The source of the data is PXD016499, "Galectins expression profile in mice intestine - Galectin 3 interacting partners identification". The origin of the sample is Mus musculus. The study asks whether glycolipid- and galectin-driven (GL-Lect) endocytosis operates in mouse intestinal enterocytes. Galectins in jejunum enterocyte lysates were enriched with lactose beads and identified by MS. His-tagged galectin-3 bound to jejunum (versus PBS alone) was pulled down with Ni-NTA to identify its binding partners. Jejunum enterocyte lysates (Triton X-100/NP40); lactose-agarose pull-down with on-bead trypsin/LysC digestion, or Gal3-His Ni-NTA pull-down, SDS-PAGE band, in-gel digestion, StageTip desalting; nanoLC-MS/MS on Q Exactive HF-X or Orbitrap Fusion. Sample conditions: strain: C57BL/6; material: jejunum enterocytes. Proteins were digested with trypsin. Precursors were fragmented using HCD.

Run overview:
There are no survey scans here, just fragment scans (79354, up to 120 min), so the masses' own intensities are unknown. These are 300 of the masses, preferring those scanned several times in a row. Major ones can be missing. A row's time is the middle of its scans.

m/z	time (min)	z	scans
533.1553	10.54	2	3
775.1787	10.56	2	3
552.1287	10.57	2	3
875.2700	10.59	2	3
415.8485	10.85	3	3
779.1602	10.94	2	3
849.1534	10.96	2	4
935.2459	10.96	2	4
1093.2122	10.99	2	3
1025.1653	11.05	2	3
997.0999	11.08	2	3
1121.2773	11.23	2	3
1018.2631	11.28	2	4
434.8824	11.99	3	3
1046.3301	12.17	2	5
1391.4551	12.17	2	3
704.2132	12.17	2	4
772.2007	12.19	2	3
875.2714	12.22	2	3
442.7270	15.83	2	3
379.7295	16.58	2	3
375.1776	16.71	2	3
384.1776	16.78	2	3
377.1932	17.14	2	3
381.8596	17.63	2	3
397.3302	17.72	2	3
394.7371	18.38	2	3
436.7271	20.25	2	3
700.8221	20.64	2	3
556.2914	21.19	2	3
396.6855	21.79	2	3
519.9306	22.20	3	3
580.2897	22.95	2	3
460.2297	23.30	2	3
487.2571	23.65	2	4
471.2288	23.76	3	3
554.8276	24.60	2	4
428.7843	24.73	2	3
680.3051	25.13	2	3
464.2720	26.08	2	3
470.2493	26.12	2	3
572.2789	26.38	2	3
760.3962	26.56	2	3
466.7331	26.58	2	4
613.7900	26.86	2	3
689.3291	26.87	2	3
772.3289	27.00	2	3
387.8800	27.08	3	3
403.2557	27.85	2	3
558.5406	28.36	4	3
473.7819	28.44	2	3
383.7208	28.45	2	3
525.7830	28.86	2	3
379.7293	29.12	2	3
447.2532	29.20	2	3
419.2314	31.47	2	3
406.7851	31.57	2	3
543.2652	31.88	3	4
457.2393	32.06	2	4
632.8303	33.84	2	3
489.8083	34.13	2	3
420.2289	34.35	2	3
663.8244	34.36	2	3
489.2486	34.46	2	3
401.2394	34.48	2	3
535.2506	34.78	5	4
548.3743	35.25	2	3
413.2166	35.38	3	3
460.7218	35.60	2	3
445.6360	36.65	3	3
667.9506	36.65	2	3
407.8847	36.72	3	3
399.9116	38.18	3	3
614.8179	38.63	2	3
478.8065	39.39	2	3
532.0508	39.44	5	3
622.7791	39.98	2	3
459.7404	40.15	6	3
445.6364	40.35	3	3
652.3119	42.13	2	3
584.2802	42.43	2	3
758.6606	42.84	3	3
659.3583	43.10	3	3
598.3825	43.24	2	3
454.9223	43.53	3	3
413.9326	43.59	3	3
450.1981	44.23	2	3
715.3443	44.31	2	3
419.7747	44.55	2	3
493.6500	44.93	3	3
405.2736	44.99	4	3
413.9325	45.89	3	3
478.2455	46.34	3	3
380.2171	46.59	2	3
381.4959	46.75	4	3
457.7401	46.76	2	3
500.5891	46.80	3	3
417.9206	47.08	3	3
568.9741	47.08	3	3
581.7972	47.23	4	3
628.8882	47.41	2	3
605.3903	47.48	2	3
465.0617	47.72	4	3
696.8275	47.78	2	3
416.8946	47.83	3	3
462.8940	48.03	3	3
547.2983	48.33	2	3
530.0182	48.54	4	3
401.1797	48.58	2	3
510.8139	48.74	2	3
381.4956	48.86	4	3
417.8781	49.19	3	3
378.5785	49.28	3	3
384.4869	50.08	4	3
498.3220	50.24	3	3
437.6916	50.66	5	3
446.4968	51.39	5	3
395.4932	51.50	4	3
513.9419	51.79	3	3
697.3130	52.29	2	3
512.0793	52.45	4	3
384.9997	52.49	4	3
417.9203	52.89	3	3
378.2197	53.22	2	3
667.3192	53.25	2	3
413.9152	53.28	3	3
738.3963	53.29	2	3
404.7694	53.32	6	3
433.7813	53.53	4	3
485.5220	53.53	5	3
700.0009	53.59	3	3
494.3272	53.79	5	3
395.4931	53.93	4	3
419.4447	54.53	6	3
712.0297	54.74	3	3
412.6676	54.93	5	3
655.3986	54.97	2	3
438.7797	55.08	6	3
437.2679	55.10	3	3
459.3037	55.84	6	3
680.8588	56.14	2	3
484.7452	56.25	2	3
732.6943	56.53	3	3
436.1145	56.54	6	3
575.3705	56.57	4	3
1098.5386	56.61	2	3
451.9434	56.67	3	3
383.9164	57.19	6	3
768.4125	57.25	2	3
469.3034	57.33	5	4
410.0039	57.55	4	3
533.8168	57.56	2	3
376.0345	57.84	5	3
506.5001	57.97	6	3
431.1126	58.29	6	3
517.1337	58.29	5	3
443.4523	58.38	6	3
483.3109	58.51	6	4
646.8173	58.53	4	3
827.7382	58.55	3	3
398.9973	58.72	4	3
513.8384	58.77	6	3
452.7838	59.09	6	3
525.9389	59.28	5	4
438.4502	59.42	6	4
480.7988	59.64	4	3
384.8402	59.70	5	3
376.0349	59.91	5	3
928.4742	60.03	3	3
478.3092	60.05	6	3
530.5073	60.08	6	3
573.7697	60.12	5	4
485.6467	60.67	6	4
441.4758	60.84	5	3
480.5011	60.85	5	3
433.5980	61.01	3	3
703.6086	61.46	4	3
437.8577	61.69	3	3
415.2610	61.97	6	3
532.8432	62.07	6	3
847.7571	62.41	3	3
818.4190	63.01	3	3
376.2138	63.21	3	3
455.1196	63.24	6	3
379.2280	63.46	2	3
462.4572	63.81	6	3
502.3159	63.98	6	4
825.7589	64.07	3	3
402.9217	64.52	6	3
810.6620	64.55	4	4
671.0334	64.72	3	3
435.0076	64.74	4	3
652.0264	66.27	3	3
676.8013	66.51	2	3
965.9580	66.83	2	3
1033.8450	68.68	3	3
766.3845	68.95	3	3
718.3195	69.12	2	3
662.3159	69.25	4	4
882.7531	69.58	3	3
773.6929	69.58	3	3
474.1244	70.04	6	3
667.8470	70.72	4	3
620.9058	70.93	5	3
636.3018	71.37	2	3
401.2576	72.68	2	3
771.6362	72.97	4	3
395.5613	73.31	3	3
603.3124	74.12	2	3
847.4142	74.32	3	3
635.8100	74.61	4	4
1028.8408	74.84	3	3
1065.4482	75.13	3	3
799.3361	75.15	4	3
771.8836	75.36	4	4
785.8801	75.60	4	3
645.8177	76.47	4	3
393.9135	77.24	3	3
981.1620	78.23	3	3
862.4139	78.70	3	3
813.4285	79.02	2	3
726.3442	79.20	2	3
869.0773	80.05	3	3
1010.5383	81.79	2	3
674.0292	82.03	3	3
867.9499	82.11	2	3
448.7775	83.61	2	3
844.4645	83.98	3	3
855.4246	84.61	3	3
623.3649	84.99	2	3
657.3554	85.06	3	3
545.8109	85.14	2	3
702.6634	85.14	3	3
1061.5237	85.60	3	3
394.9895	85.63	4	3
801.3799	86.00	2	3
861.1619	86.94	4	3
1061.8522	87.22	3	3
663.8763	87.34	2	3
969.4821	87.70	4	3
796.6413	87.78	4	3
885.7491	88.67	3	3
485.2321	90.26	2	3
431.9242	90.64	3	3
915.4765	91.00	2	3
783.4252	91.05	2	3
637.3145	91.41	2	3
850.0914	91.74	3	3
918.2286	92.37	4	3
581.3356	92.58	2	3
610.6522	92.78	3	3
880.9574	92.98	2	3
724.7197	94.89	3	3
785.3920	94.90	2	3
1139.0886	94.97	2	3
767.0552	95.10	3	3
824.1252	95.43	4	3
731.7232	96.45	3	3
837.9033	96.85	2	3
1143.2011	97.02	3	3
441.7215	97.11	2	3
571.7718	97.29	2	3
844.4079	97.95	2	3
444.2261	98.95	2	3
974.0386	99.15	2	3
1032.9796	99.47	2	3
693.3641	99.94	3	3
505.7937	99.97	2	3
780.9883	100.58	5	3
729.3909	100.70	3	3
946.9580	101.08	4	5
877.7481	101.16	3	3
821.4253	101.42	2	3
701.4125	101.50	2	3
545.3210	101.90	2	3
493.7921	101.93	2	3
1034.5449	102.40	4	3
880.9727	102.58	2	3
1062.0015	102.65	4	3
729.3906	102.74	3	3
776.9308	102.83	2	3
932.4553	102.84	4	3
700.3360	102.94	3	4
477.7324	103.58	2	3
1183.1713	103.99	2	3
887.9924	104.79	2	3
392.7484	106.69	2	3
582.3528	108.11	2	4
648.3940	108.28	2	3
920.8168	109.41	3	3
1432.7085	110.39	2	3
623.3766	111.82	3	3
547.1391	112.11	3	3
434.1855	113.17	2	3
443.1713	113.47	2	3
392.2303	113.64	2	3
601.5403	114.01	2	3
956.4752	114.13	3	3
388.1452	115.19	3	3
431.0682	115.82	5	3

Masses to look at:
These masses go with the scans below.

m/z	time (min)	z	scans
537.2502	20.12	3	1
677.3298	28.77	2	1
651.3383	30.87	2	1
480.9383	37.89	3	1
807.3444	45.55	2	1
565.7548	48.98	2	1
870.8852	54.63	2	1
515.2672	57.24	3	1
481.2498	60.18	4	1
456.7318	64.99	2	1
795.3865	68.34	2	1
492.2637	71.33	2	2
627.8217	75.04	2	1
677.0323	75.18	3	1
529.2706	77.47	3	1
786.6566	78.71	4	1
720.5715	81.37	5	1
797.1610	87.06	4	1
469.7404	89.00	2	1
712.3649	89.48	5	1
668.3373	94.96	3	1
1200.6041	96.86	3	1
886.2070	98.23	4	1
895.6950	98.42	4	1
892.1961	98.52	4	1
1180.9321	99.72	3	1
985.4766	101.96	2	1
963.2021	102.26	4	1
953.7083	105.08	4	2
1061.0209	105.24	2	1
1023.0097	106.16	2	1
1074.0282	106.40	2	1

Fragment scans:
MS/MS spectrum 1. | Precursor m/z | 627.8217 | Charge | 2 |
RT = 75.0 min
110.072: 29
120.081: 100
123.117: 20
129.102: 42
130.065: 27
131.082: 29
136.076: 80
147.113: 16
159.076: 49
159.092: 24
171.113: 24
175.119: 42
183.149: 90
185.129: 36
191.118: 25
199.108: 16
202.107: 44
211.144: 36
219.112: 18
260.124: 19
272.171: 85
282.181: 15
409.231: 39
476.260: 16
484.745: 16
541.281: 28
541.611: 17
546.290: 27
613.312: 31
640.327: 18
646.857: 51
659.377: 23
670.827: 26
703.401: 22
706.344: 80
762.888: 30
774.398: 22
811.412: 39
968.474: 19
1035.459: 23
Assigned peaks: none made
Interpretation: unassigned

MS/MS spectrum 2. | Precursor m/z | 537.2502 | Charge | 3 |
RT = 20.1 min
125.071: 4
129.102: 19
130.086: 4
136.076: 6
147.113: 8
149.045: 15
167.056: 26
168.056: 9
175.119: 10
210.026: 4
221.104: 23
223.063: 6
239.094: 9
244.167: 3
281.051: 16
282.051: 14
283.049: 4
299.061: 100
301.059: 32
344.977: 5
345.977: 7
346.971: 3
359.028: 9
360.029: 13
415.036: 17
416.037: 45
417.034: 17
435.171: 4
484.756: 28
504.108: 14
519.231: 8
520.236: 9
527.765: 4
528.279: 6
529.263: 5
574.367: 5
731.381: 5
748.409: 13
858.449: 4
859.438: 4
Assigned peaks: 175.119 (y1+), 244.167 (y4++), 574.367 (y5+)
Interpretation: KM[+15.9949]EEEEDESALKR
Est. probability: 90%

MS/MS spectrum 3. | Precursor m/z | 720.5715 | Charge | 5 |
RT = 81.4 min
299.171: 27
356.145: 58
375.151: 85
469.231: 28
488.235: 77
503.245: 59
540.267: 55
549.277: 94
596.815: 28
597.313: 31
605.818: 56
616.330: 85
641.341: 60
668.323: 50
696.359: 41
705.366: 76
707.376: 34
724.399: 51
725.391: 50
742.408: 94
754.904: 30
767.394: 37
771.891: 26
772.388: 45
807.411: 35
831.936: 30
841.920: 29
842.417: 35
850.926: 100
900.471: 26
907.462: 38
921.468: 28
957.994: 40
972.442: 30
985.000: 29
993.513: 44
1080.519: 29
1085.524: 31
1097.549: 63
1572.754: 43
Assigned peaks: 767.394 (y14++), 742.408 (b7+), 1097.549 (b10+), 549.277 (b10++), 605.818 (b11++), 641.341 (b12++), 705.366 (b13++), 754.904 (b14++), 850.926 (y16-H2O++), 724.399 (b7-H2O+), 725.391 (b7-NH3+), 1080.519 (b10-NH3+), 540.267 (b10-H2O++), 596.815 (b11-H2O++), 597.313 (b11-NH3++), 696.359 (b13-H2O++), 831.936 (b16-H2O++), 299.171 (int AQV), 356.145 (int PEE), 469.231 (int PEEI), 668.323 (int PEEIAQ)
Interpretation: QSKPVTTPEEIAQVATISANGDKDIGNIISDAM[+57.0215]K
Est. probability: 15%
Could also be: QSKPVTTPEEIAQVATISANGDKDIGNIISD[+57.0215]AMK [5%]; QSKPVTTPEEIAQVATISANGDKD[+57.0215]IGNIISDAMK [5%]; QSKPVTTPEEIAQVATISANGD[+57.0215]KDIGNIISDAMK [5%]
These differ only in where the modification sits.

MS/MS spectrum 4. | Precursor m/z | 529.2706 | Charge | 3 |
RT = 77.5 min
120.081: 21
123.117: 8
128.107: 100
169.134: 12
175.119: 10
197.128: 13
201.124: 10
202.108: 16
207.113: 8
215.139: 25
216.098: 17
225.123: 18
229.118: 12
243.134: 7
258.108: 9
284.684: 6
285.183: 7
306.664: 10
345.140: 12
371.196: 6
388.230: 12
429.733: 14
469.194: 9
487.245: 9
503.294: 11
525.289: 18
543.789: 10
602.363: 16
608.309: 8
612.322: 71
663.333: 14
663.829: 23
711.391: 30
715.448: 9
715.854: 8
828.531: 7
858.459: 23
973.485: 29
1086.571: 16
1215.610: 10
Assigned peaks: 175.119 (y1+), 388.230 (y3+), 525.289 (y4+), 612.322 (y5+), 306.664 (y5++), 711.391 (y6+), 858.459 (y7+), 429.733 (y7++), 973.485 (y8+), 487.245 (y8++), 1086.571 (y9+), 543.789 (y9++), 1215.610 (y10+), 608.309 (y10++), 715.854 (y12++), 243.134 (b2+), 371.196 (b3+), 663.333 (y11-H2O++), 663.829 (y11-NH3++), 225.123 (b2-H2O+), 128.107 (a1+), 215.139 (a2+), 201.124 (int LD-CO), 216.098 (int SQ), 229.118 (int LD), 258.108 (int QE), 345.140 (int SQE), 120.081 (F immonium)
Interpretation: [+42.0106]-LSQELDFVSHNVR
Est. probability: 85%

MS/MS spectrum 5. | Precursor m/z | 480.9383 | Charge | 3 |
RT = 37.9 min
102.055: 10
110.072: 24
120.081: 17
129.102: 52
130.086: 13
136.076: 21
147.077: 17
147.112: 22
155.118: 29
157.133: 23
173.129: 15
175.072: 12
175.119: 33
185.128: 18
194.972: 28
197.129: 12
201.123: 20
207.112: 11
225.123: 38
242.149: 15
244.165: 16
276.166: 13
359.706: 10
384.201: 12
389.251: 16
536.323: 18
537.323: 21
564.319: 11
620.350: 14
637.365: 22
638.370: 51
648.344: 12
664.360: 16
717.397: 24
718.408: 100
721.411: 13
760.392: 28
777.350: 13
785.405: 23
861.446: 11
Assigned peaks: 175.119 (y1+), 276.166 (y2+), 648.344 (y5+), 785.405 (y6+), 564.319 (y9++), 664.360 (y11++), 185.128 (b2+), 384.201 (y6-H2O++), 157.133 (a2+), 102.055 (E immonium), 110.072 (H immonium)
Interpretation: LAELKTHIC[+57.0215]VTR
Est. probability: 99%

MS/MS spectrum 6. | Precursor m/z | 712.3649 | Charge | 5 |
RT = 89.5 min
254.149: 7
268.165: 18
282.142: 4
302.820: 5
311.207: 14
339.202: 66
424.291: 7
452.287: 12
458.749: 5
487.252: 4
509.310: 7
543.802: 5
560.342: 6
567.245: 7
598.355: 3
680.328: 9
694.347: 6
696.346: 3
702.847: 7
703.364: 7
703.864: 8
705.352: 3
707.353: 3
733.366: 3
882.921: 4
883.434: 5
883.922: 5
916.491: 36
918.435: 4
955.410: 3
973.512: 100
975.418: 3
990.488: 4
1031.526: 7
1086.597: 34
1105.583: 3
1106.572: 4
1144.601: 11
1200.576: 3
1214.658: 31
Assigned peaks: 567.245 (y5+), 680.328 (y6+), 882.921 (y17++)
Interpretation: QSKPVTTPEEIAQVATISANGDKDIGNIISDAM[+15.9949]K
Est. probability: 60%

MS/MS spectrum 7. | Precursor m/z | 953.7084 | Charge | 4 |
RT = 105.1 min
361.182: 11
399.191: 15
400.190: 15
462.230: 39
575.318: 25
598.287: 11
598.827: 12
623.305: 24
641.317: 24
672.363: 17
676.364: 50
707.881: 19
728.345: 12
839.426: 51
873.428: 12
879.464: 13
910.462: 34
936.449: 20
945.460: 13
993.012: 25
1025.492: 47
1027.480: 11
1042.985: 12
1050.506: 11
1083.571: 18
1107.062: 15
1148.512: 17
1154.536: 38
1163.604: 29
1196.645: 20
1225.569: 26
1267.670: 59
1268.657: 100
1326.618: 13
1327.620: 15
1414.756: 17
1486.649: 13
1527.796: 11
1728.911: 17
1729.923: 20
Assigned peaks: 361.182 (y3+), 462.230 (y4+), 575.318 (y5+), 676.364 (y6+), 839.426 (y7+), 910.462 (y8+), 1025.492 (y9+), 1154.536 (y10+), 1225.569 (y11+), 1326.618 (y12+), 1486.649 (y13+), 873.428 (b8+), 1083.571 (b10+), 1196.645 (b11+), 598.827 (b11++), 672.363 (b12++), 1414.756 (b13+), 707.881 (b13++), 1728.911 (b16+), 1163.604 (b22++), 598.287 (int PTAQAE), 1327.620 (y12+ isotope), 1729.923 (b16+ isotope)
Interpretation: AMASINERPIIFALSNPTAQAEC[+57.0215]TAEDAYTLTEGR
Est. probability: 99%

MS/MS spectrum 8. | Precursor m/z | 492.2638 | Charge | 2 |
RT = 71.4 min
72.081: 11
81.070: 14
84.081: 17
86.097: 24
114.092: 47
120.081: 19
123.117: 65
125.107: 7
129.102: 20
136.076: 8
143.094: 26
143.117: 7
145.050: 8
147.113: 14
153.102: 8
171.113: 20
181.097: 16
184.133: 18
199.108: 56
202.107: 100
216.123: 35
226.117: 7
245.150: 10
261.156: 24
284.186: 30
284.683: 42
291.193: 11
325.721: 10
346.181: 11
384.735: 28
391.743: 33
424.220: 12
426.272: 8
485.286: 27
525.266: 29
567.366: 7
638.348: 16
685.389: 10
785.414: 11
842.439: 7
Assigned peaks: 147.113 (y1+), 261.156 (y2+), 424.220 (y3+), 525.266 (y4+), 638.348 (y5+), 785.414 (y6+), 842.439 (y7+), 199.108 (b2+), 346.181 (b3+), 129.102 (y1-H2O+), 181.097 (b2-H2O+), 114.092 (a1+), 171.113 (a2+), 72.081 (V immonium), 84.081 (K-NH3 immonium), 86.097 (L/I immonium), 120.081 (F immonium), 136.076 (Y immonium)
Interpretation: [+42.0106]-VGFITYNK
Est. probability: 85%

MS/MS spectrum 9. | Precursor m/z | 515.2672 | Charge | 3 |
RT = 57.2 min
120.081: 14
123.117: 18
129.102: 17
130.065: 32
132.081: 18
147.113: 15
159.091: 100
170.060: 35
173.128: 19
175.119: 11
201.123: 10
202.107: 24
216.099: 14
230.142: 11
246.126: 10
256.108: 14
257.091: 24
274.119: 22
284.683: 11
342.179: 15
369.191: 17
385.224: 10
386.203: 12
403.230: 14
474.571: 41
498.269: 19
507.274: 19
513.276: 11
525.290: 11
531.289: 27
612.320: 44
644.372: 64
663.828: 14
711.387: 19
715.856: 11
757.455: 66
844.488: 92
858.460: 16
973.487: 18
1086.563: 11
Against scan 4, this peptide measures about 42.01 Da lighter. The peaks in common include that scan's y1+, y4+, y5+, y6+, y7+, y8+, y9+ and y12++. Moved by the same mass: that scan's b2+ to 201.123.
Assigned peaks: 175.119 (y1+), 525.290 (y4+), 612.320 (y5+), 711.387 (y6+), 858.460 (y7+), 973.487 (y8+), 1086.563 (y9+), 715.856 (y12++), 201.123 (b2+), 663.828 (y11-NH3++), 173.128 (a2+), 120.081 (F immonium)
Interpretation: LSQELDFVSHNVR
Est. probability: 99%
Looks chimeric with: WSLLQQQK, charge 2, m/z 515.79; its peaks: 147.113 (y1+), 274.119 (b2+), 403.230 (y3+), 531.289 (y4+), 644.372 (y5+), 757.455 (y6+), 844.488 (y7+)

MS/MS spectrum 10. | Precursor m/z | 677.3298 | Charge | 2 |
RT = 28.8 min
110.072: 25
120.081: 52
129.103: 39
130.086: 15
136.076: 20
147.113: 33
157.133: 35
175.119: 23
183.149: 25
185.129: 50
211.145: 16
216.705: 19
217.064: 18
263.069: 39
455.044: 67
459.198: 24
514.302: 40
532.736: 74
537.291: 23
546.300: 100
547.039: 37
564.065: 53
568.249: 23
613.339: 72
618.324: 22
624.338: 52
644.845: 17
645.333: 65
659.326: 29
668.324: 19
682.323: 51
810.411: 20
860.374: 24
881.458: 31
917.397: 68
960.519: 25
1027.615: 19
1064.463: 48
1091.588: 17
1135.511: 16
Assigned peaks: 147.113 (y1+), 682.323 (y5+), 810.411 (y6+), 881.458 (y7+), 1091.588 (y9+), 546.300 (y9++), 263.069 (b2+), 129.103 (y1-H2O+), 130.086 (y1-NH3+), 568.249 (y4-NH3+), 618.324 (y5-CH4SO+), 514.302 (y9-CH4SO++), 645.333 (p-CH4SO++), 668.324 (p-H2O++), 136.076 (Y immonium)
Interpretation: M[+15.9949]DPLAKPM[+15.9949]QYK
Est. probability: 99%

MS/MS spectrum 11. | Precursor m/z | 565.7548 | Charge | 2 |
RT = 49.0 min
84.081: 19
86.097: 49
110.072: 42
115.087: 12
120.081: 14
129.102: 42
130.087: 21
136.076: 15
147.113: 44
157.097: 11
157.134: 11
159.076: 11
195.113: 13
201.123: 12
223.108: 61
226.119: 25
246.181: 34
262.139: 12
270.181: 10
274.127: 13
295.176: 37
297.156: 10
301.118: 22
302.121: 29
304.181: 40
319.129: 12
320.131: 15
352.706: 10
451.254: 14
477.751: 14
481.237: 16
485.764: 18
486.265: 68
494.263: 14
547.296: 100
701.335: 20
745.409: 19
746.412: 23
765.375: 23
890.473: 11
Assigned peaks: 147.113 (y1+), 765.375 (y7+), 129.102 (y1-H2O+), 130.087 (y1-NH3+), 223.108 (a2+), 84.081 (K-NH3 immonium), 120.081 (F immonium), 136.076 (Y immonium)
Interpretation: SYDPFASSEK
Est. probability: 60%

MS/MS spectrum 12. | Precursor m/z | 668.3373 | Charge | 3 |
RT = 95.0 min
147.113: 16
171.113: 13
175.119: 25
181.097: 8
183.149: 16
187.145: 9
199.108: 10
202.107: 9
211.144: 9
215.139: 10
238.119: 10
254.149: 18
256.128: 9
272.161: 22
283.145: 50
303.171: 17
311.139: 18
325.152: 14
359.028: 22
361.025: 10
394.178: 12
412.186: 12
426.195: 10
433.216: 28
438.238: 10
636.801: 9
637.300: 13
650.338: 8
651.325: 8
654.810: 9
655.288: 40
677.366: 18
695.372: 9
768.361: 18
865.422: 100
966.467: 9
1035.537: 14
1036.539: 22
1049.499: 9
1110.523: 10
Assigned peaks: 147.113 (y1+), 438.238 (y3+), 655.288 (y5+), 768.361 (y6+), 865.422 (y7+), 433.216 (y7++), 966.467 (y8+), 1110.523 (y10+), 654.810 (y12++), 311.139 (b2+), 412.186 (b3+), 695.372 (b6+), 394.178 (b3-H2O+), 677.366 (b6-H2O+), 283.145 (a2+), 171.113 (int LG), 181.097 (int PT-H2O), 183.149 (int LP-CO), 187.145 (int TL-CO), 199.108 (int PT), 211.144 (int LP), 215.139 (int TL), 238.119 (int PTG-H2O), 254.149 (int TLG-H2O), 256.128 (int PTG), 272.161 (int TLG)
Interpretation: YFTLGLPTGSTPLGC[+57.0215]YQK
Est. probability: 99%

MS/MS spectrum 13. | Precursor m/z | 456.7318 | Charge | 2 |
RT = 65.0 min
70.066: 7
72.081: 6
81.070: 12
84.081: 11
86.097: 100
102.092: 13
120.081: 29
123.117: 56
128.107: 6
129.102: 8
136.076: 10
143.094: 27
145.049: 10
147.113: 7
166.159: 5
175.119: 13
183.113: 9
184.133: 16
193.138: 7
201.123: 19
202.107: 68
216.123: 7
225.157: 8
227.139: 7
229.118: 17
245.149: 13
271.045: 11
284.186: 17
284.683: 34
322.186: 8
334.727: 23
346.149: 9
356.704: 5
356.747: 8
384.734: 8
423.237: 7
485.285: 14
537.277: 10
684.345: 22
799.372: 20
Assigned peaks: 175.119 (y1+), 322.186 (y2+), 423.237 (y3+), 537.277 (y4+), 684.345 (y5+), 799.372 (y6+), 229.118 (b2+), 201.123 (a2+), 86.097 (L/I immonium), 120.081 (F immonium)
Interpretation: IDFNTFR
Est. probability: 99%

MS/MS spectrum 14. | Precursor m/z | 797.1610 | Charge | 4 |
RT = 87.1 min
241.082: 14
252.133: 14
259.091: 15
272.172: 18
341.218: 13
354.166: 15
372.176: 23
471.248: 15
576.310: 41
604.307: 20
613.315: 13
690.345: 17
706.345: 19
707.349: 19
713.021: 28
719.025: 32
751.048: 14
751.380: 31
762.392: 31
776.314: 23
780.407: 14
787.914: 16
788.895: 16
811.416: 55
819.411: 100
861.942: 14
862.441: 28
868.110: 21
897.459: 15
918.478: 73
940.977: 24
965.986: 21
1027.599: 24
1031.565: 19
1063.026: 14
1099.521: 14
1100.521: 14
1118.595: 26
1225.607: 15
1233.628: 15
Assigned peaks: 576.310 (y6+), 762.392 (y7+), 819.411 (y8+), 918.478 (y9+), 1031.565 (y10+), 1118.595 (y11+), 868.110 (y24+++), 259.091 (b2+), 372.176 (b3+), 471.248 (b4+), 965.986 (b17++), 719.025 (b19+++), 241.082 (b2-H2O+), 354.166 (b3-H2O+)
Interpretation: [+42.0106]-ESIVLHGATLQEHTC[+57.0215]VLHSIVGWGSTVGR
Est. probability: 40%

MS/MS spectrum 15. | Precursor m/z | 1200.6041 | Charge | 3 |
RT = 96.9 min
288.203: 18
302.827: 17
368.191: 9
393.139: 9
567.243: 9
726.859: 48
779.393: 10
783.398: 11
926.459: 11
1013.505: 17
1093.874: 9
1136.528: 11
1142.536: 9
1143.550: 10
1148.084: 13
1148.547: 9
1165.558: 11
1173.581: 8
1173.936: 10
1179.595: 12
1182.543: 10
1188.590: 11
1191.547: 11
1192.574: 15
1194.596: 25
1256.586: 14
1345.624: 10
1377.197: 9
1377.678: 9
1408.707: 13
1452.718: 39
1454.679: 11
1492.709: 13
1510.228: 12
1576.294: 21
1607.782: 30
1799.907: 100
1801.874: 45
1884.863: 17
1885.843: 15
Assigned peaks: 567.243 (y5+), 1192.574 (y11+), 1492.709 (y14+), 1408.707 (y27++), 1607.782 (y31++), 1165.558 (y23-H2O++), 368.191 (b3-H2O+), 1194.596 (p-H2O+++)
Interpretation: [+42.0106]-QSKPVTTPEEIAQVATISANGDKDIGNIISDAM[+15.9949]K
Est. probability: 35%

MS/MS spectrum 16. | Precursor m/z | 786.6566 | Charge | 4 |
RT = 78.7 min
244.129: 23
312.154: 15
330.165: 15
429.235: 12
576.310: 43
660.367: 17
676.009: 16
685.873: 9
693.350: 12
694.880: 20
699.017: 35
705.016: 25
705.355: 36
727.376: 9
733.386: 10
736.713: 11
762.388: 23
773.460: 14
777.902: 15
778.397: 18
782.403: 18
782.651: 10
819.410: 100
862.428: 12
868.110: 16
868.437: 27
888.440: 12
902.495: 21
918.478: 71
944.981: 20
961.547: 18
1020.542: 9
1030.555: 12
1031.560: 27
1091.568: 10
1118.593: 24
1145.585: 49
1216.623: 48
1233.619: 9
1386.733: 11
Assigned peaks: 576.310 (y6+), 762.388 (y7+), 819.410 (y8+), 918.478 (y9+), 1031.560 (y10+), 1118.593 (y11+), 868.110 (y24+++), 330.165 (b3+), 429.235 (b4+), 888.440 (b16++), 944.981 (b17++), 676.009 (b18+++), 705.016 (b19+++), 312.154 (b3-H2O+), 782.403 (p-NH3++++), 705.355 (b19+++ isotope), 782.651 (p-NH3++++ isotope), 868.437 (y24+++ isotope)
Interpretation: ESIVLHGATLQEHTC[+57.0215]VLHSIVGWGSTVGR
Est. probability: 90%

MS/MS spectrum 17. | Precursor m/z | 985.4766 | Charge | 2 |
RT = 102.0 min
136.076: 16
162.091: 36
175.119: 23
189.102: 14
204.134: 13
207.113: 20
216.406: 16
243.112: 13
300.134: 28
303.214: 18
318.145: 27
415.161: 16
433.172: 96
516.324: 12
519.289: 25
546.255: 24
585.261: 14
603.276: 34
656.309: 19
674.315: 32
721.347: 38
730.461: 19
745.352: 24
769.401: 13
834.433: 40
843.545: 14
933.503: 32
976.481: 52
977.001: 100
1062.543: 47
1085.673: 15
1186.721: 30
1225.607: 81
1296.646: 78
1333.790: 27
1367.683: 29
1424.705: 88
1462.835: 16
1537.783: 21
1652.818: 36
Assigned peaks: 175.119 (y1+), 303.214 (y2+), 519.289 (y4+), 721.347 (y6+), 834.433 (y7+), 933.503 (y8+), 1062.543 (y9+), 1225.607 (y10+), 1296.646 (y11+), 1367.683 (y12+), 1424.705 (y13+), 1537.783 (y14+), 769.401 (y14++), 1652.818 (y15+), 318.145 (b2+), 433.172 (b3+), 546.255 (b4+), 603.276 (b5+), 674.315 (b6+), 745.352 (b7+), 300.134 (b2-H2O+), 415.161 (b3-H2O+), 656.309 (b6-H2O+), 162.091 (a1+), 976.481 (p-H2O++), 136.076 (Y immonium)
Interpretation: [+42.0106]-FQDLGAAYEVLSDSEKR
Est. probability: 70%

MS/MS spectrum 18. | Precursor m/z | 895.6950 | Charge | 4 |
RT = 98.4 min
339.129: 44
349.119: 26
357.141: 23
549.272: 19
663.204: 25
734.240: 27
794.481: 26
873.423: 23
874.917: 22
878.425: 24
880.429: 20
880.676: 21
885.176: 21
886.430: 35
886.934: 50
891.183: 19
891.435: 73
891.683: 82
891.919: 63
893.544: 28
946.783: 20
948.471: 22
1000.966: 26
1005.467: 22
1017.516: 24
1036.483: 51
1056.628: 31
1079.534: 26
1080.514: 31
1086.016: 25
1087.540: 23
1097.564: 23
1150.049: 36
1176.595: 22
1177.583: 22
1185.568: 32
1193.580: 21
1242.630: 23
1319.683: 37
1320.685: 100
Assigned peaks: 948.471 (y9+), 1176.595 (y11+), 1000.966 (y19++), 1036.483 (y20++), 1086.016 (y21++), 1150.049 (y22++), 1185.568 (y23++), 946.783 (y27+++), 1079.534 (y31+++), 549.272 (b10++), 1080.514 (b10-NH3+), 1193.580 (b23-H2O++), 891.183 (p-H2O++++), 891.435 (p-NH3++++), 891.683 (p-NH3++++ isotope)
Interpretation: QSKPVTTPEEIAQVATISANGDKDIGNIISDAMK with a potassium ion in place of a proton (+37.956 Da) (unlocalised)
Est. probability: 40%

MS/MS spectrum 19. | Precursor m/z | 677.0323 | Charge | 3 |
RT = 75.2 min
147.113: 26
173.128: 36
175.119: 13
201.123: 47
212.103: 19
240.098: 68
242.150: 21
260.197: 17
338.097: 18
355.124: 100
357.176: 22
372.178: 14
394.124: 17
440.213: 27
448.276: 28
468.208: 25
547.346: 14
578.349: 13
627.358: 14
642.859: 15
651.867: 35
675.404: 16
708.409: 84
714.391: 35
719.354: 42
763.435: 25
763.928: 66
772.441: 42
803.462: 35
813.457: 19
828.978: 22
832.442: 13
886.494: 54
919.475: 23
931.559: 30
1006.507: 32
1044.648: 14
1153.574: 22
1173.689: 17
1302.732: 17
Assigned peaks: 147.113 (y1+), 260.197 (y2+), 448.276 (y4+), 547.346 (y5+), 675.404 (y6+), 803.462 (y7+), 931.559 (y8+), 1044.648 (y9+), 1173.689 (y10+), 1302.732 (y11+), 651.867 (y11++), 708.409 (y12++), 772.441 (y13++), 828.978 (y14++), 886.494 (y15++), 642.859 (y11-H2O++), 763.435 (y13-H2O++), 763.928 (y13-NH3++), 240.098 (b2-H2O+), 355.124 (b3-H2O+), 468.208 (b4-H2O+), 242.150 (int LQ), 357.176 (int QDL), 372.178 (int LEE)
Interpretation: EQDLQLEELKQQVSTLK
Est. probability: 99%
Looks chimeric with: SLFSSIGEVESAK, charge 2, m/z 677.35; its peaks: 201.123 (b2+), 719.354 (y7+), 832.442 (y8+), 919.475 (y9+), 1006.507 (y10+), 1153.574 (y11+)

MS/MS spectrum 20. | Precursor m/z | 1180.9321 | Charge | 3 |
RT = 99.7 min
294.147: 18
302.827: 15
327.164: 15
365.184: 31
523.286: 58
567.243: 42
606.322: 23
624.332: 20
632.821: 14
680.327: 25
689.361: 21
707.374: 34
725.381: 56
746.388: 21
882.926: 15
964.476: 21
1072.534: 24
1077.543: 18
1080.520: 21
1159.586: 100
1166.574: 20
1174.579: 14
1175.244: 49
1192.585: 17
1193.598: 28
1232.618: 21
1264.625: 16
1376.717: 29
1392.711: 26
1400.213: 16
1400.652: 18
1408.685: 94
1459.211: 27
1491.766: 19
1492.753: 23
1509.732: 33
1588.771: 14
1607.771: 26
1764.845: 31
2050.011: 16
Assigned peaks: 294.147 (y2+), 365.184 (y3+), 567.243 (y5+), 680.327 (y6+), 964.476 (y9+), 1077.543 (y10+), 1192.585 (y11+), 1492.753 (y14+), 1764.845 (y17+), 882.926 (y17++), 2050.011 (y20+), 1174.579 (y23++), 1408.685 (y27++), 1459.211 (y28++), 1509.732 (y29++), 327.164 (b3+), 523.286 (b5+), 624.332 (b6+), 725.381 (b7+), 1080.520 (b10+), 1193.598 (b11+), 1264.625 (b12+), 632.821 (b12++), 1392.711 (b13+), 1491.766 (b14+), 746.388 (b14++), 1232.618 (b24++), 1588.771 (b31++), 1400.213 (y27-NH3++), 606.322 (b6-H2O+), 707.374 (b7-H2O+), 1166.574 (b23-NH3++), 1159.586 (p-CH4SO+++), 1175.244 (p-NH3+++)
Interpretation: [-17.0265]-QSKPVTTPEEIAQVATISANGDKDIGNIISDAM[+15.9949]K
Est. probability: 99%

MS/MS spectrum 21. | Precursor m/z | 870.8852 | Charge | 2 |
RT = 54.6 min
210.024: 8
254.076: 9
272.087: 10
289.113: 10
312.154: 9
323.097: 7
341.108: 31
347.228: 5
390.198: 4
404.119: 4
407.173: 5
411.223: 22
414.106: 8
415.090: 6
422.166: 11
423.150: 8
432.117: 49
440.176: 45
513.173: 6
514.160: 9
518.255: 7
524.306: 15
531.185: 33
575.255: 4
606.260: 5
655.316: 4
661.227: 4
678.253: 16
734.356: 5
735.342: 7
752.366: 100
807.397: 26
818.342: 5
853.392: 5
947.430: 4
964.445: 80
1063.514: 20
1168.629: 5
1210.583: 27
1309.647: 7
Assigned peaks: 390.198 (y3+), 518.255 (y4+), 655.316 (y5+), 752.366 (y6+), 964.445 (y8+), 1063.514 (y9+), 1210.583 (y10+), 1309.647 (y11+), 735.342 (y12++), 272.087 (b2+), 432.117 (b3+), 531.185 (b4+), 678.253 (b5+), 734.356 (y6-H2O+), 254.076 (b2-H2O+), 414.106 (b3-H2O+), 415.090 (b3-NH3+), 513.173 (b4-H2O+), 514.160 (b4-NH3+), 661.227 (b5-NH3+), 404.119 (a3+), 312.154 (int VPD), 407.173 (int C[+57.0215]VF), 575.255 (int PDPHQ), 606.260 (int PHQNE)
Interpretation: [+42.0106]-DNC[+57.0215]VFVPDPHQNEK
Est. probability: 55%

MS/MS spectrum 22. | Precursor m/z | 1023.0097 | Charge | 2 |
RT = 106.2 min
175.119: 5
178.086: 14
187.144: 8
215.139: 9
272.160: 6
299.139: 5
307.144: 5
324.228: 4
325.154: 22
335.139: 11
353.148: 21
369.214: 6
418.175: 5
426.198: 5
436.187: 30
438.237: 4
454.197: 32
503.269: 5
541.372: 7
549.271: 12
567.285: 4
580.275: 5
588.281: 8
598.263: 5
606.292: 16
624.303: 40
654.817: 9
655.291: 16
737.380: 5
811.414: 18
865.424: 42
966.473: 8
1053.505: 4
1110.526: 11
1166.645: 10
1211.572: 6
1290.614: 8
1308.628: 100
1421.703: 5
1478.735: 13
Compared with scan 12, this peptide measures about 42.01 Da heavier. The peaks in common include scan 12's y3+, y5+, y7+, y8+, y10+ and y12++. Moved by the same mass: that scan's b2+ to 353.148, b3+ to 454.197, b6+ to 737.380.
Assigned peaks: 438.237 (y3+), 598.263 (y4+), 655.291 (y5+), 865.424 (y7+), 966.473 (y8+), 1053.505 (y9+), 1110.526 (y10+), 1211.572 (y11+), 606.292 (y11++), 1308.628 (y12+), 654.817 (y12++), 1421.703 (y13+), 1478.735 (y14+), 353.148 (b2+), 454.197 (b3+), 567.285 (b4+), 624.303 (b5+), 737.380 (b6+), 1290.614 (y12-H2O+), 335.139 (b2-H2O+), 436.187 (b3-H2O+), 549.271 (b4-H2O+), 178.086 (a1+), 325.154 (a2+), 426.198 (a3+), 187.144 (int TL-CO), 215.139 (int TL), 272.160 (int TLG), 369.214 (int GLPT)
Interpretation: [+42.0106]-YFTLGLPTGSTPLGC[+57.0215]YQK
Est. probability: 85%

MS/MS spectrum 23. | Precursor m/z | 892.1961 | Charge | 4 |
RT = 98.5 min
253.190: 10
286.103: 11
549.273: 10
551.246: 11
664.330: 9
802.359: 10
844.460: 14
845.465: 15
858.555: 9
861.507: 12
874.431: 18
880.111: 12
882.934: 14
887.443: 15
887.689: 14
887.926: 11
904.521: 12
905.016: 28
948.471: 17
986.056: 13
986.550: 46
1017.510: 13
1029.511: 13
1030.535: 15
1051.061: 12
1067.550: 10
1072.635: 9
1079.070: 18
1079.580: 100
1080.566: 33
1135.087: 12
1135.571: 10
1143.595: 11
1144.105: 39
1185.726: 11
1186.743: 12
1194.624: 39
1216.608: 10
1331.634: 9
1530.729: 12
Assigned peaks: 551.246 (y5+), 664.330 (y6+), 948.471 (y9+), 1017.510 (y20++), 874.431 (y8-NH3+), 887.689 (p-H2O++++), 887.926 (p-NH3++++)
Interpretation: QSKPVTTPEEIAQVATISANGDKDIGNIISDAMK and an aluminium ion in place of three protons (+23.958 Da), position not fixed by the fragments
Est. probability: 40%

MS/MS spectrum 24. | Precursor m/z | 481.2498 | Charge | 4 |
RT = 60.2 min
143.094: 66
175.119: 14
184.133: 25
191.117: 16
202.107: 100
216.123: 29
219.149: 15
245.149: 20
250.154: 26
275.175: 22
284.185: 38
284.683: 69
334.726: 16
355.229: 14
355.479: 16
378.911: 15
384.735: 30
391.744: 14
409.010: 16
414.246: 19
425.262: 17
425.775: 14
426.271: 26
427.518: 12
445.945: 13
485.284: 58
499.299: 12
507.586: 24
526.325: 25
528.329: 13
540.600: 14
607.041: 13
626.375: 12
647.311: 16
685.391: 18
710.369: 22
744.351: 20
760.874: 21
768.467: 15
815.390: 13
Assigned peaks: 175.119 (y1+), 425.262 (y3+), 647.311 (y10++), 760.874 (y13++), 507.586 (y13+++), 275.175 (a2+)
Interpretation: [+42.0106]-LFVGGIKEDTEEHHLR
Est. probability: 35%

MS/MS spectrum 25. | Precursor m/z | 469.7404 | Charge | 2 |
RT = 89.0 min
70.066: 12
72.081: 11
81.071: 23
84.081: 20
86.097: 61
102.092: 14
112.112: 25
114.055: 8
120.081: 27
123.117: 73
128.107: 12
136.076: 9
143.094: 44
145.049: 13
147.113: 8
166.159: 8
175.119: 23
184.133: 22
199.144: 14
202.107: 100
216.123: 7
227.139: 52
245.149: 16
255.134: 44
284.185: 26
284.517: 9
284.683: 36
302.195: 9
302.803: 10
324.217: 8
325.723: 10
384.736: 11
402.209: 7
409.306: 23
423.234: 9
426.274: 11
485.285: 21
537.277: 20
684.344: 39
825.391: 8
Relative to scan 13, this peptide measures about 26.02 Da heavier. Shared peaks include that scan's y1+, y3+, y4+ and y5+. Moved by the same mass: that scan's b2+ to 255.134.
Assigned peaks: 175.119 (y1+), 423.234 (y3+), 537.277 (y4+), 684.344 (y5+), 255.134 (b2+), 112.112 (a1+), 227.139 (a2+), 86.097 (L/I immonium), 120.081 (F immonium)
Interpretation: [+26.0157]-IDFNTFR
Est. probability: 65%

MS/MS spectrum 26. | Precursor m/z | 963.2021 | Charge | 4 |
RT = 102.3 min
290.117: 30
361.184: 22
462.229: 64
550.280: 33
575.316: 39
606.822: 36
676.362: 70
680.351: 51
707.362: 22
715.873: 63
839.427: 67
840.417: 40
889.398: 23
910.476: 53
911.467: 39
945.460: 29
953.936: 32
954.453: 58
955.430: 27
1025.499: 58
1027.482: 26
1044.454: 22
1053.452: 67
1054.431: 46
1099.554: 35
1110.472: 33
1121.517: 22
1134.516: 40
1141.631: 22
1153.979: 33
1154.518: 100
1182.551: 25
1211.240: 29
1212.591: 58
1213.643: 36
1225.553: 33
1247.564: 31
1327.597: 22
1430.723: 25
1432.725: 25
Compared with scan 7, this peptide measures about 37.97 Da heavier. Shared peaks include scan 7's y4+, y5+, y6+, y7+, y8+, y9+, y10+ and y11+.
Assigned peaks: 361.184 (y3+), 462.229 (y4+), 575.316 (y5+), 676.362 (y6+), 839.427 (y7+), 910.476 (y8+), 1025.499 (y9+), 1154.518 (y10+), 1225.553 (y11+), 1053.452 (y19++), 1110.472 (y20++), 1153.979 (y21++), 1211.240 (y33+++), 290.117 (b3+), 1099.554 (b10+), 550.280 (b10++), 606.822 (b11++), 680.351 (b12++), 1430.723 (b13+), 715.873 (b13++), 1044.454 (y19-H2O++), 707.362 (b13-NH3++)
Interpretation: AM[+15.9949]ASINERPIIFALSNPTAQAEC[+57.0215]TAEDAYTLTEGR plus a sodium ion in place of a proton (+21.982 Da), site not determined
Est. probability: 90%

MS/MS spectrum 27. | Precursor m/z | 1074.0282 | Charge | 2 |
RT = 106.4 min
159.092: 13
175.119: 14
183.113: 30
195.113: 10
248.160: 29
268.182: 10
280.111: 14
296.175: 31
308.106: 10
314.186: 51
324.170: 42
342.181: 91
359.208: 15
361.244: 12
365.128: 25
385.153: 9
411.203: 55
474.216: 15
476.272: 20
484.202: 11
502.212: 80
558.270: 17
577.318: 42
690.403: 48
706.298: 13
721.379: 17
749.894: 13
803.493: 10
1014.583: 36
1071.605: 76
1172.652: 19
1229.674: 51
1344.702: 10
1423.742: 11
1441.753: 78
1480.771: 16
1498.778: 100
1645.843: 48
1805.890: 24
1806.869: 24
Assigned peaks: 248.160 (y2+), 361.244 (y3+), 476.272 (y4+), 577.318 (y5+), 690.403 (y6+), 803.493 (y7+), 1014.583 (y9+), 1071.605 (y10+), 1172.652 (y11+), 1229.674 (y12+), 1344.702 (y13+), 1441.753 (y14+), 721.379 (y14++), 1498.778 (y15+), 749.894 (y15++), 1645.843 (y16+), 342.181 (b2+), 502.212 (b3+), 706.298 (b5+), 1423.742 (y14-H2O+), 1480.771 (y15-H2O+), 324.170 (b2-H2O+), 484.202 (b3-H2O+), 314.186 (a2+), 474.216 (a3+), 280.111 (int C[+57.0215]F-CO), 308.106 (int C[+57.0215]F), 365.128 (int C[+57.0215]FG), 159.092 (W immonium)
Interpretation: [+42.0106]-IWC[+57.0215]FGPDGTGPNILTDITK
Est. probability: 70%

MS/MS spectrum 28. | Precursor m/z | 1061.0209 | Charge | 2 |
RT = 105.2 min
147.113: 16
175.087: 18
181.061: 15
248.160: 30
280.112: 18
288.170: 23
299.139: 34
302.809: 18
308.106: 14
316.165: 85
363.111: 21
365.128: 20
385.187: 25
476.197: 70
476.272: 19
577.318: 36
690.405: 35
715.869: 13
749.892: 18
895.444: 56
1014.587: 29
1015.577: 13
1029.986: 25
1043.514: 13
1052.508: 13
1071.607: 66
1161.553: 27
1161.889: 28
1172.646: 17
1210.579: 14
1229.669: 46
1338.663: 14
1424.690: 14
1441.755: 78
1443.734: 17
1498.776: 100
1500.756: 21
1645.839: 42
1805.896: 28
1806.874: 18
Assigned peaks: 147.113 (y1+), 248.160 (y2+), 476.272 (y4+), 577.318 (y5+), 690.405 (y6+), 1014.587 (y9+), 1071.607 (y10+), 1172.646 (y11+), 1229.669 (y12+), 1441.755 (y14+), 1498.776 (y15+), 749.892 (y15++), 1645.839 (y16+), 1805.896 (y17+), 316.165 (b2+), 476.197 (b3+), 288.170 (a2+), 1052.508 (p-NH3++), 280.112 (int C[+57.0215]F-CO), 308.106 (int C[+57.0215]F), 363.111 (int W[+15.9949]C[+57.0215]), 365.128 (int C[+57.0215]FG)
Interpretation: IW[+15.9949]C[+57.0215]FGPDGTGPNILTDITK
Est. probability: 75%

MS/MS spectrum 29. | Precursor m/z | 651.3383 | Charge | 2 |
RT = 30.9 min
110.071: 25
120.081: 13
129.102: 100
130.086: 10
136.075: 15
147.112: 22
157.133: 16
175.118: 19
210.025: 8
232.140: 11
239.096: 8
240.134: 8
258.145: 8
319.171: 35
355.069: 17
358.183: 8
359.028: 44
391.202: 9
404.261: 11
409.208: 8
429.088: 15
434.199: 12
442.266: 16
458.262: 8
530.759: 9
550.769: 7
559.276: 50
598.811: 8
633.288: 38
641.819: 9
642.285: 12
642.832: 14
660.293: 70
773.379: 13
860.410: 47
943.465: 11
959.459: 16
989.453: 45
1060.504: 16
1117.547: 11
Assigned peaks: 175.118 (y1+), 319.171 (y3+), 434.199 (y4+), 660.293 (y6+), 773.379 (y7+), 860.410 (y8+), 989.453 (y9+), 1117.547 (y10+), 559.276 (y10++), 442.266 (b4+), 642.285 (y6-H2O+), 550.769 (y10-NH3++), 157.133 (a2+), 240.134 (int KE-H2O), 258.145 (int KE), 458.262 (int LKES)
Interpretation: ALKESLPEN[+0.9840]GSR
Est. probability: 99%

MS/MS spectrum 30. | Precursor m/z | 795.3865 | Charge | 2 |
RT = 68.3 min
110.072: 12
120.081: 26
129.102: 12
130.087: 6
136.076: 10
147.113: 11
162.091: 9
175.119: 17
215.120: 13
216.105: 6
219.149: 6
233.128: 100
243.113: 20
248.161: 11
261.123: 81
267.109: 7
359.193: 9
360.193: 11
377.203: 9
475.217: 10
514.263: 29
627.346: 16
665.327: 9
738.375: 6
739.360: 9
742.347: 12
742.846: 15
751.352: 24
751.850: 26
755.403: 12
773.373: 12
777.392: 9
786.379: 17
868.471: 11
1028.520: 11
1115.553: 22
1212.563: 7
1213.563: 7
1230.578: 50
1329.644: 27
Assigned peaks: 147.113 (y1+), 248.161 (y2+), 377.203 (y3+), 514.263 (y4+), 627.346 (y5+), 755.403 (y6+), 1028.520 (y8+), 1115.553 (y9+), 1230.578 (y10+), 1329.644 (y11+), 665.327 (y11++), 261.123 (b2+), 360.193 (b3+), 475.217 (b4+), 1213.563 (b10+), 129.102 (y1-H2O+), 130.087 (y1-NH3+), 359.193 (y3-H2O+), 738.375 (y6-NH3+), 1212.563 (y10-H2O+), 243.113 (b2-H2O+), 233.128 (a2+), 786.379 (p-H2O++), 267.109 (int HE), 110.072 (H immonium), 120.081 (F immonium)
Interpretation: [+42.0106]-AFVDSC[+57.0215]LQLHETK
Est. probability: 80%

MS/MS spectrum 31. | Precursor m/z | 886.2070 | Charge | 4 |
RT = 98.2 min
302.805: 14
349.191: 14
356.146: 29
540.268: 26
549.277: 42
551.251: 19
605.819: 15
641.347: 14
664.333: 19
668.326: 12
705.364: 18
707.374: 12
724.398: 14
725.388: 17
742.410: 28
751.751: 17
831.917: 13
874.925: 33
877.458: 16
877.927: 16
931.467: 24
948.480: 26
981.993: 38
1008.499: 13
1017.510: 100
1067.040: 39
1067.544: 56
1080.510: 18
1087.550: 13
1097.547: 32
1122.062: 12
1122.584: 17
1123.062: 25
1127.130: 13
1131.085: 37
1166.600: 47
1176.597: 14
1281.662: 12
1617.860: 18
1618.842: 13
Assigned peaks: 349.191 (y3+), 551.251 (y5+), 664.333 (y6+), 948.480 (y9+), 1176.597 (y11+), 874.925 (y17++), 931.467 (y18++), 981.993 (y19++), 1017.510 (y20++), 1067.040 (y21++), 1131.085 (y22++), 1166.600 (y23++), 742.410 (b7+), 1097.547 (b10+), 549.277 (b10++), 605.819 (b11++), 1281.662 (b12+), 705.364 (b13++), 1008.499 (y20-H2O++), 1122.062 (y22-H2O++), 724.398 (b7-H2O+), 725.388 (b7-NH3+), 1080.510 (b10-NH3+), 540.268 (b10-H2O++), 356.146 (int PEE), 668.326 (int PEEIAQ), 1067.544 (y21++ isotope)
Interpretation: QSKPVTTPEEIAQVATISANGDKDIGNIISDAMK
Est. probability: 90%

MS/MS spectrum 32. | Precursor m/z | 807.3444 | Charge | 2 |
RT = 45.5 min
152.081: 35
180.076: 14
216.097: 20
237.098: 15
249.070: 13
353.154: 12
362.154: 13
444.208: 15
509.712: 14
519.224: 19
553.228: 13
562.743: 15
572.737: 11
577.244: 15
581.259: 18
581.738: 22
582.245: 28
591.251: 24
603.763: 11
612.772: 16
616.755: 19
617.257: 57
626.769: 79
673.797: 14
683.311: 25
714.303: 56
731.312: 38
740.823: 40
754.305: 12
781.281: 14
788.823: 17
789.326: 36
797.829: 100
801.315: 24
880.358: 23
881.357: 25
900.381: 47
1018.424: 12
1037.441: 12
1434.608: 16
Assigned peaks: 249.070 (y2+), 362.154 (y3+), 577.244 (y6+), 714.303 (y7+), 1434.608 (y14+), 180.076 (b1+), 237.098 (b2+), 801.315 (b7+), 900.381 (b8+), 1037.441 (b9+), 519.224 (b9++), 562.743 (b10++), 591.251 (b11++), 626.769 (b12++), 683.311 (b13++), 740.823 (b14++), 582.245 (b11-H2O++), 152.081 (a1+), 216.097 (int SGA), 353.154 (int HSGA)
Interpretation: [+42.0106]-HGSYENAVHSGALDD
Est. probability: 30%

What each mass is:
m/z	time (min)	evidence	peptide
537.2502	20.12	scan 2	KM[+15.9949]EEEEDESALKR
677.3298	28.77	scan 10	M[+15.9949]DPLAKPM[+15.9949]QYK
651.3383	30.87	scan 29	ALKESLPEN[+0.9840]GSR
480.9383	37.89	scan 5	LAELKTHIC[+57.0215]VTR
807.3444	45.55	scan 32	[+42.0106]-HGSYENAVHSGALDD (only a guess)
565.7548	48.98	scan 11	SYDPFASSEK (uncertain)
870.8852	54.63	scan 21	[+42.0106]-DNC[+57.0215]VFVPDPHQNEK (uncertain)
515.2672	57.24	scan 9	LSQELDFVSHNVR
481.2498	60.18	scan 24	[+42.0106]-LFVGGIKEDTEEHHLR (only a guess)
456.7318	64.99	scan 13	IDFNTFR
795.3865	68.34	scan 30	[+42.0106]-AFVDSC[+57.0215]LQLHETK (uncertain)
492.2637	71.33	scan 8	[+42.0106]-VGFITYNK
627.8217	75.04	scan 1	unknown
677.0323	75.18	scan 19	EQDLQLEELKQQVSTLK
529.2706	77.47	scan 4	[+42.0106]-LSQELDFVSHNVR
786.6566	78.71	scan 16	ESIVLHGATLQEHTC[+57.0215]VLHSIVGWGSTVGR
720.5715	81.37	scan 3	QSKPVTTPEEIAQVATISANGDKDIGNIISDAM[+57.0215]K (only a guess)
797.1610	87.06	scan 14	[+42.0106]-ESIVLHGATLQEHTC[+57.0215]VLHSIVGWGSTVGR (only a guess)
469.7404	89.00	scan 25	[+26.0157]-IDFNTFR (uncertain)
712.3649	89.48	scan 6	QSKPVTTPEEIAQVATISANGDKDIGNIISDAM[+15.9949]K (uncertain)
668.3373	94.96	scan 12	YFTLGLPTGSTPLGC[+57.0215]YQK
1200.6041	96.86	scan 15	[+42.0106]-QSKPVTTPEEIAQVATISANGDKDIGNIISDAM[+15.9949]K (only a guess)
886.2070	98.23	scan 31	QSKPVTTPEEIAQVATISANGDKDIGNIISDAMK
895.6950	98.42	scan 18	QSKPVTTPEEIAQVATISANGDKDIGNIISDAMK with a potassium ion in place of a proton (+37.956 Da); the site is not settled (only a guess)
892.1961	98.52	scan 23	QSKPVTTPEEIAQVATISANGDKDIGNIISDAMK with an aluminium ion in place of three protons (+23.958 Da) (unlocalised) (only a guess)
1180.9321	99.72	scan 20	[-17.0265]-QSKPVTTPEEIAQVATISANGDKDIGNIISDAM[+15.9949]K
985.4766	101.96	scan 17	[+42.0106]-FQDLGAAYEVLSDSEKR (uncertain)
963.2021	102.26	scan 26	AM[+15.9949]ASINERPIIFALSNPTAQAEC[+57.0215]TAEDAYTLTEGR and a sodium ion in place of a proton (+21.982 Da), position not fixed by the fragments
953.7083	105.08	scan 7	AMASINERPIIFALSNPTAQAEC[+57.0215]TAEDAYTLTEGR
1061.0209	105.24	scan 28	IW[+15.9949]C[+57.0215]FGPDGTGPNILTDITK (uncertain)
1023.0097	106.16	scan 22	[+42.0106]-YFTLGLPTGSTPLGC[+57.0215]YQK
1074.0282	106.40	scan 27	[+42.0106]-IWC[+57.0215]FGPDGTGPNILTDITK (uncertain)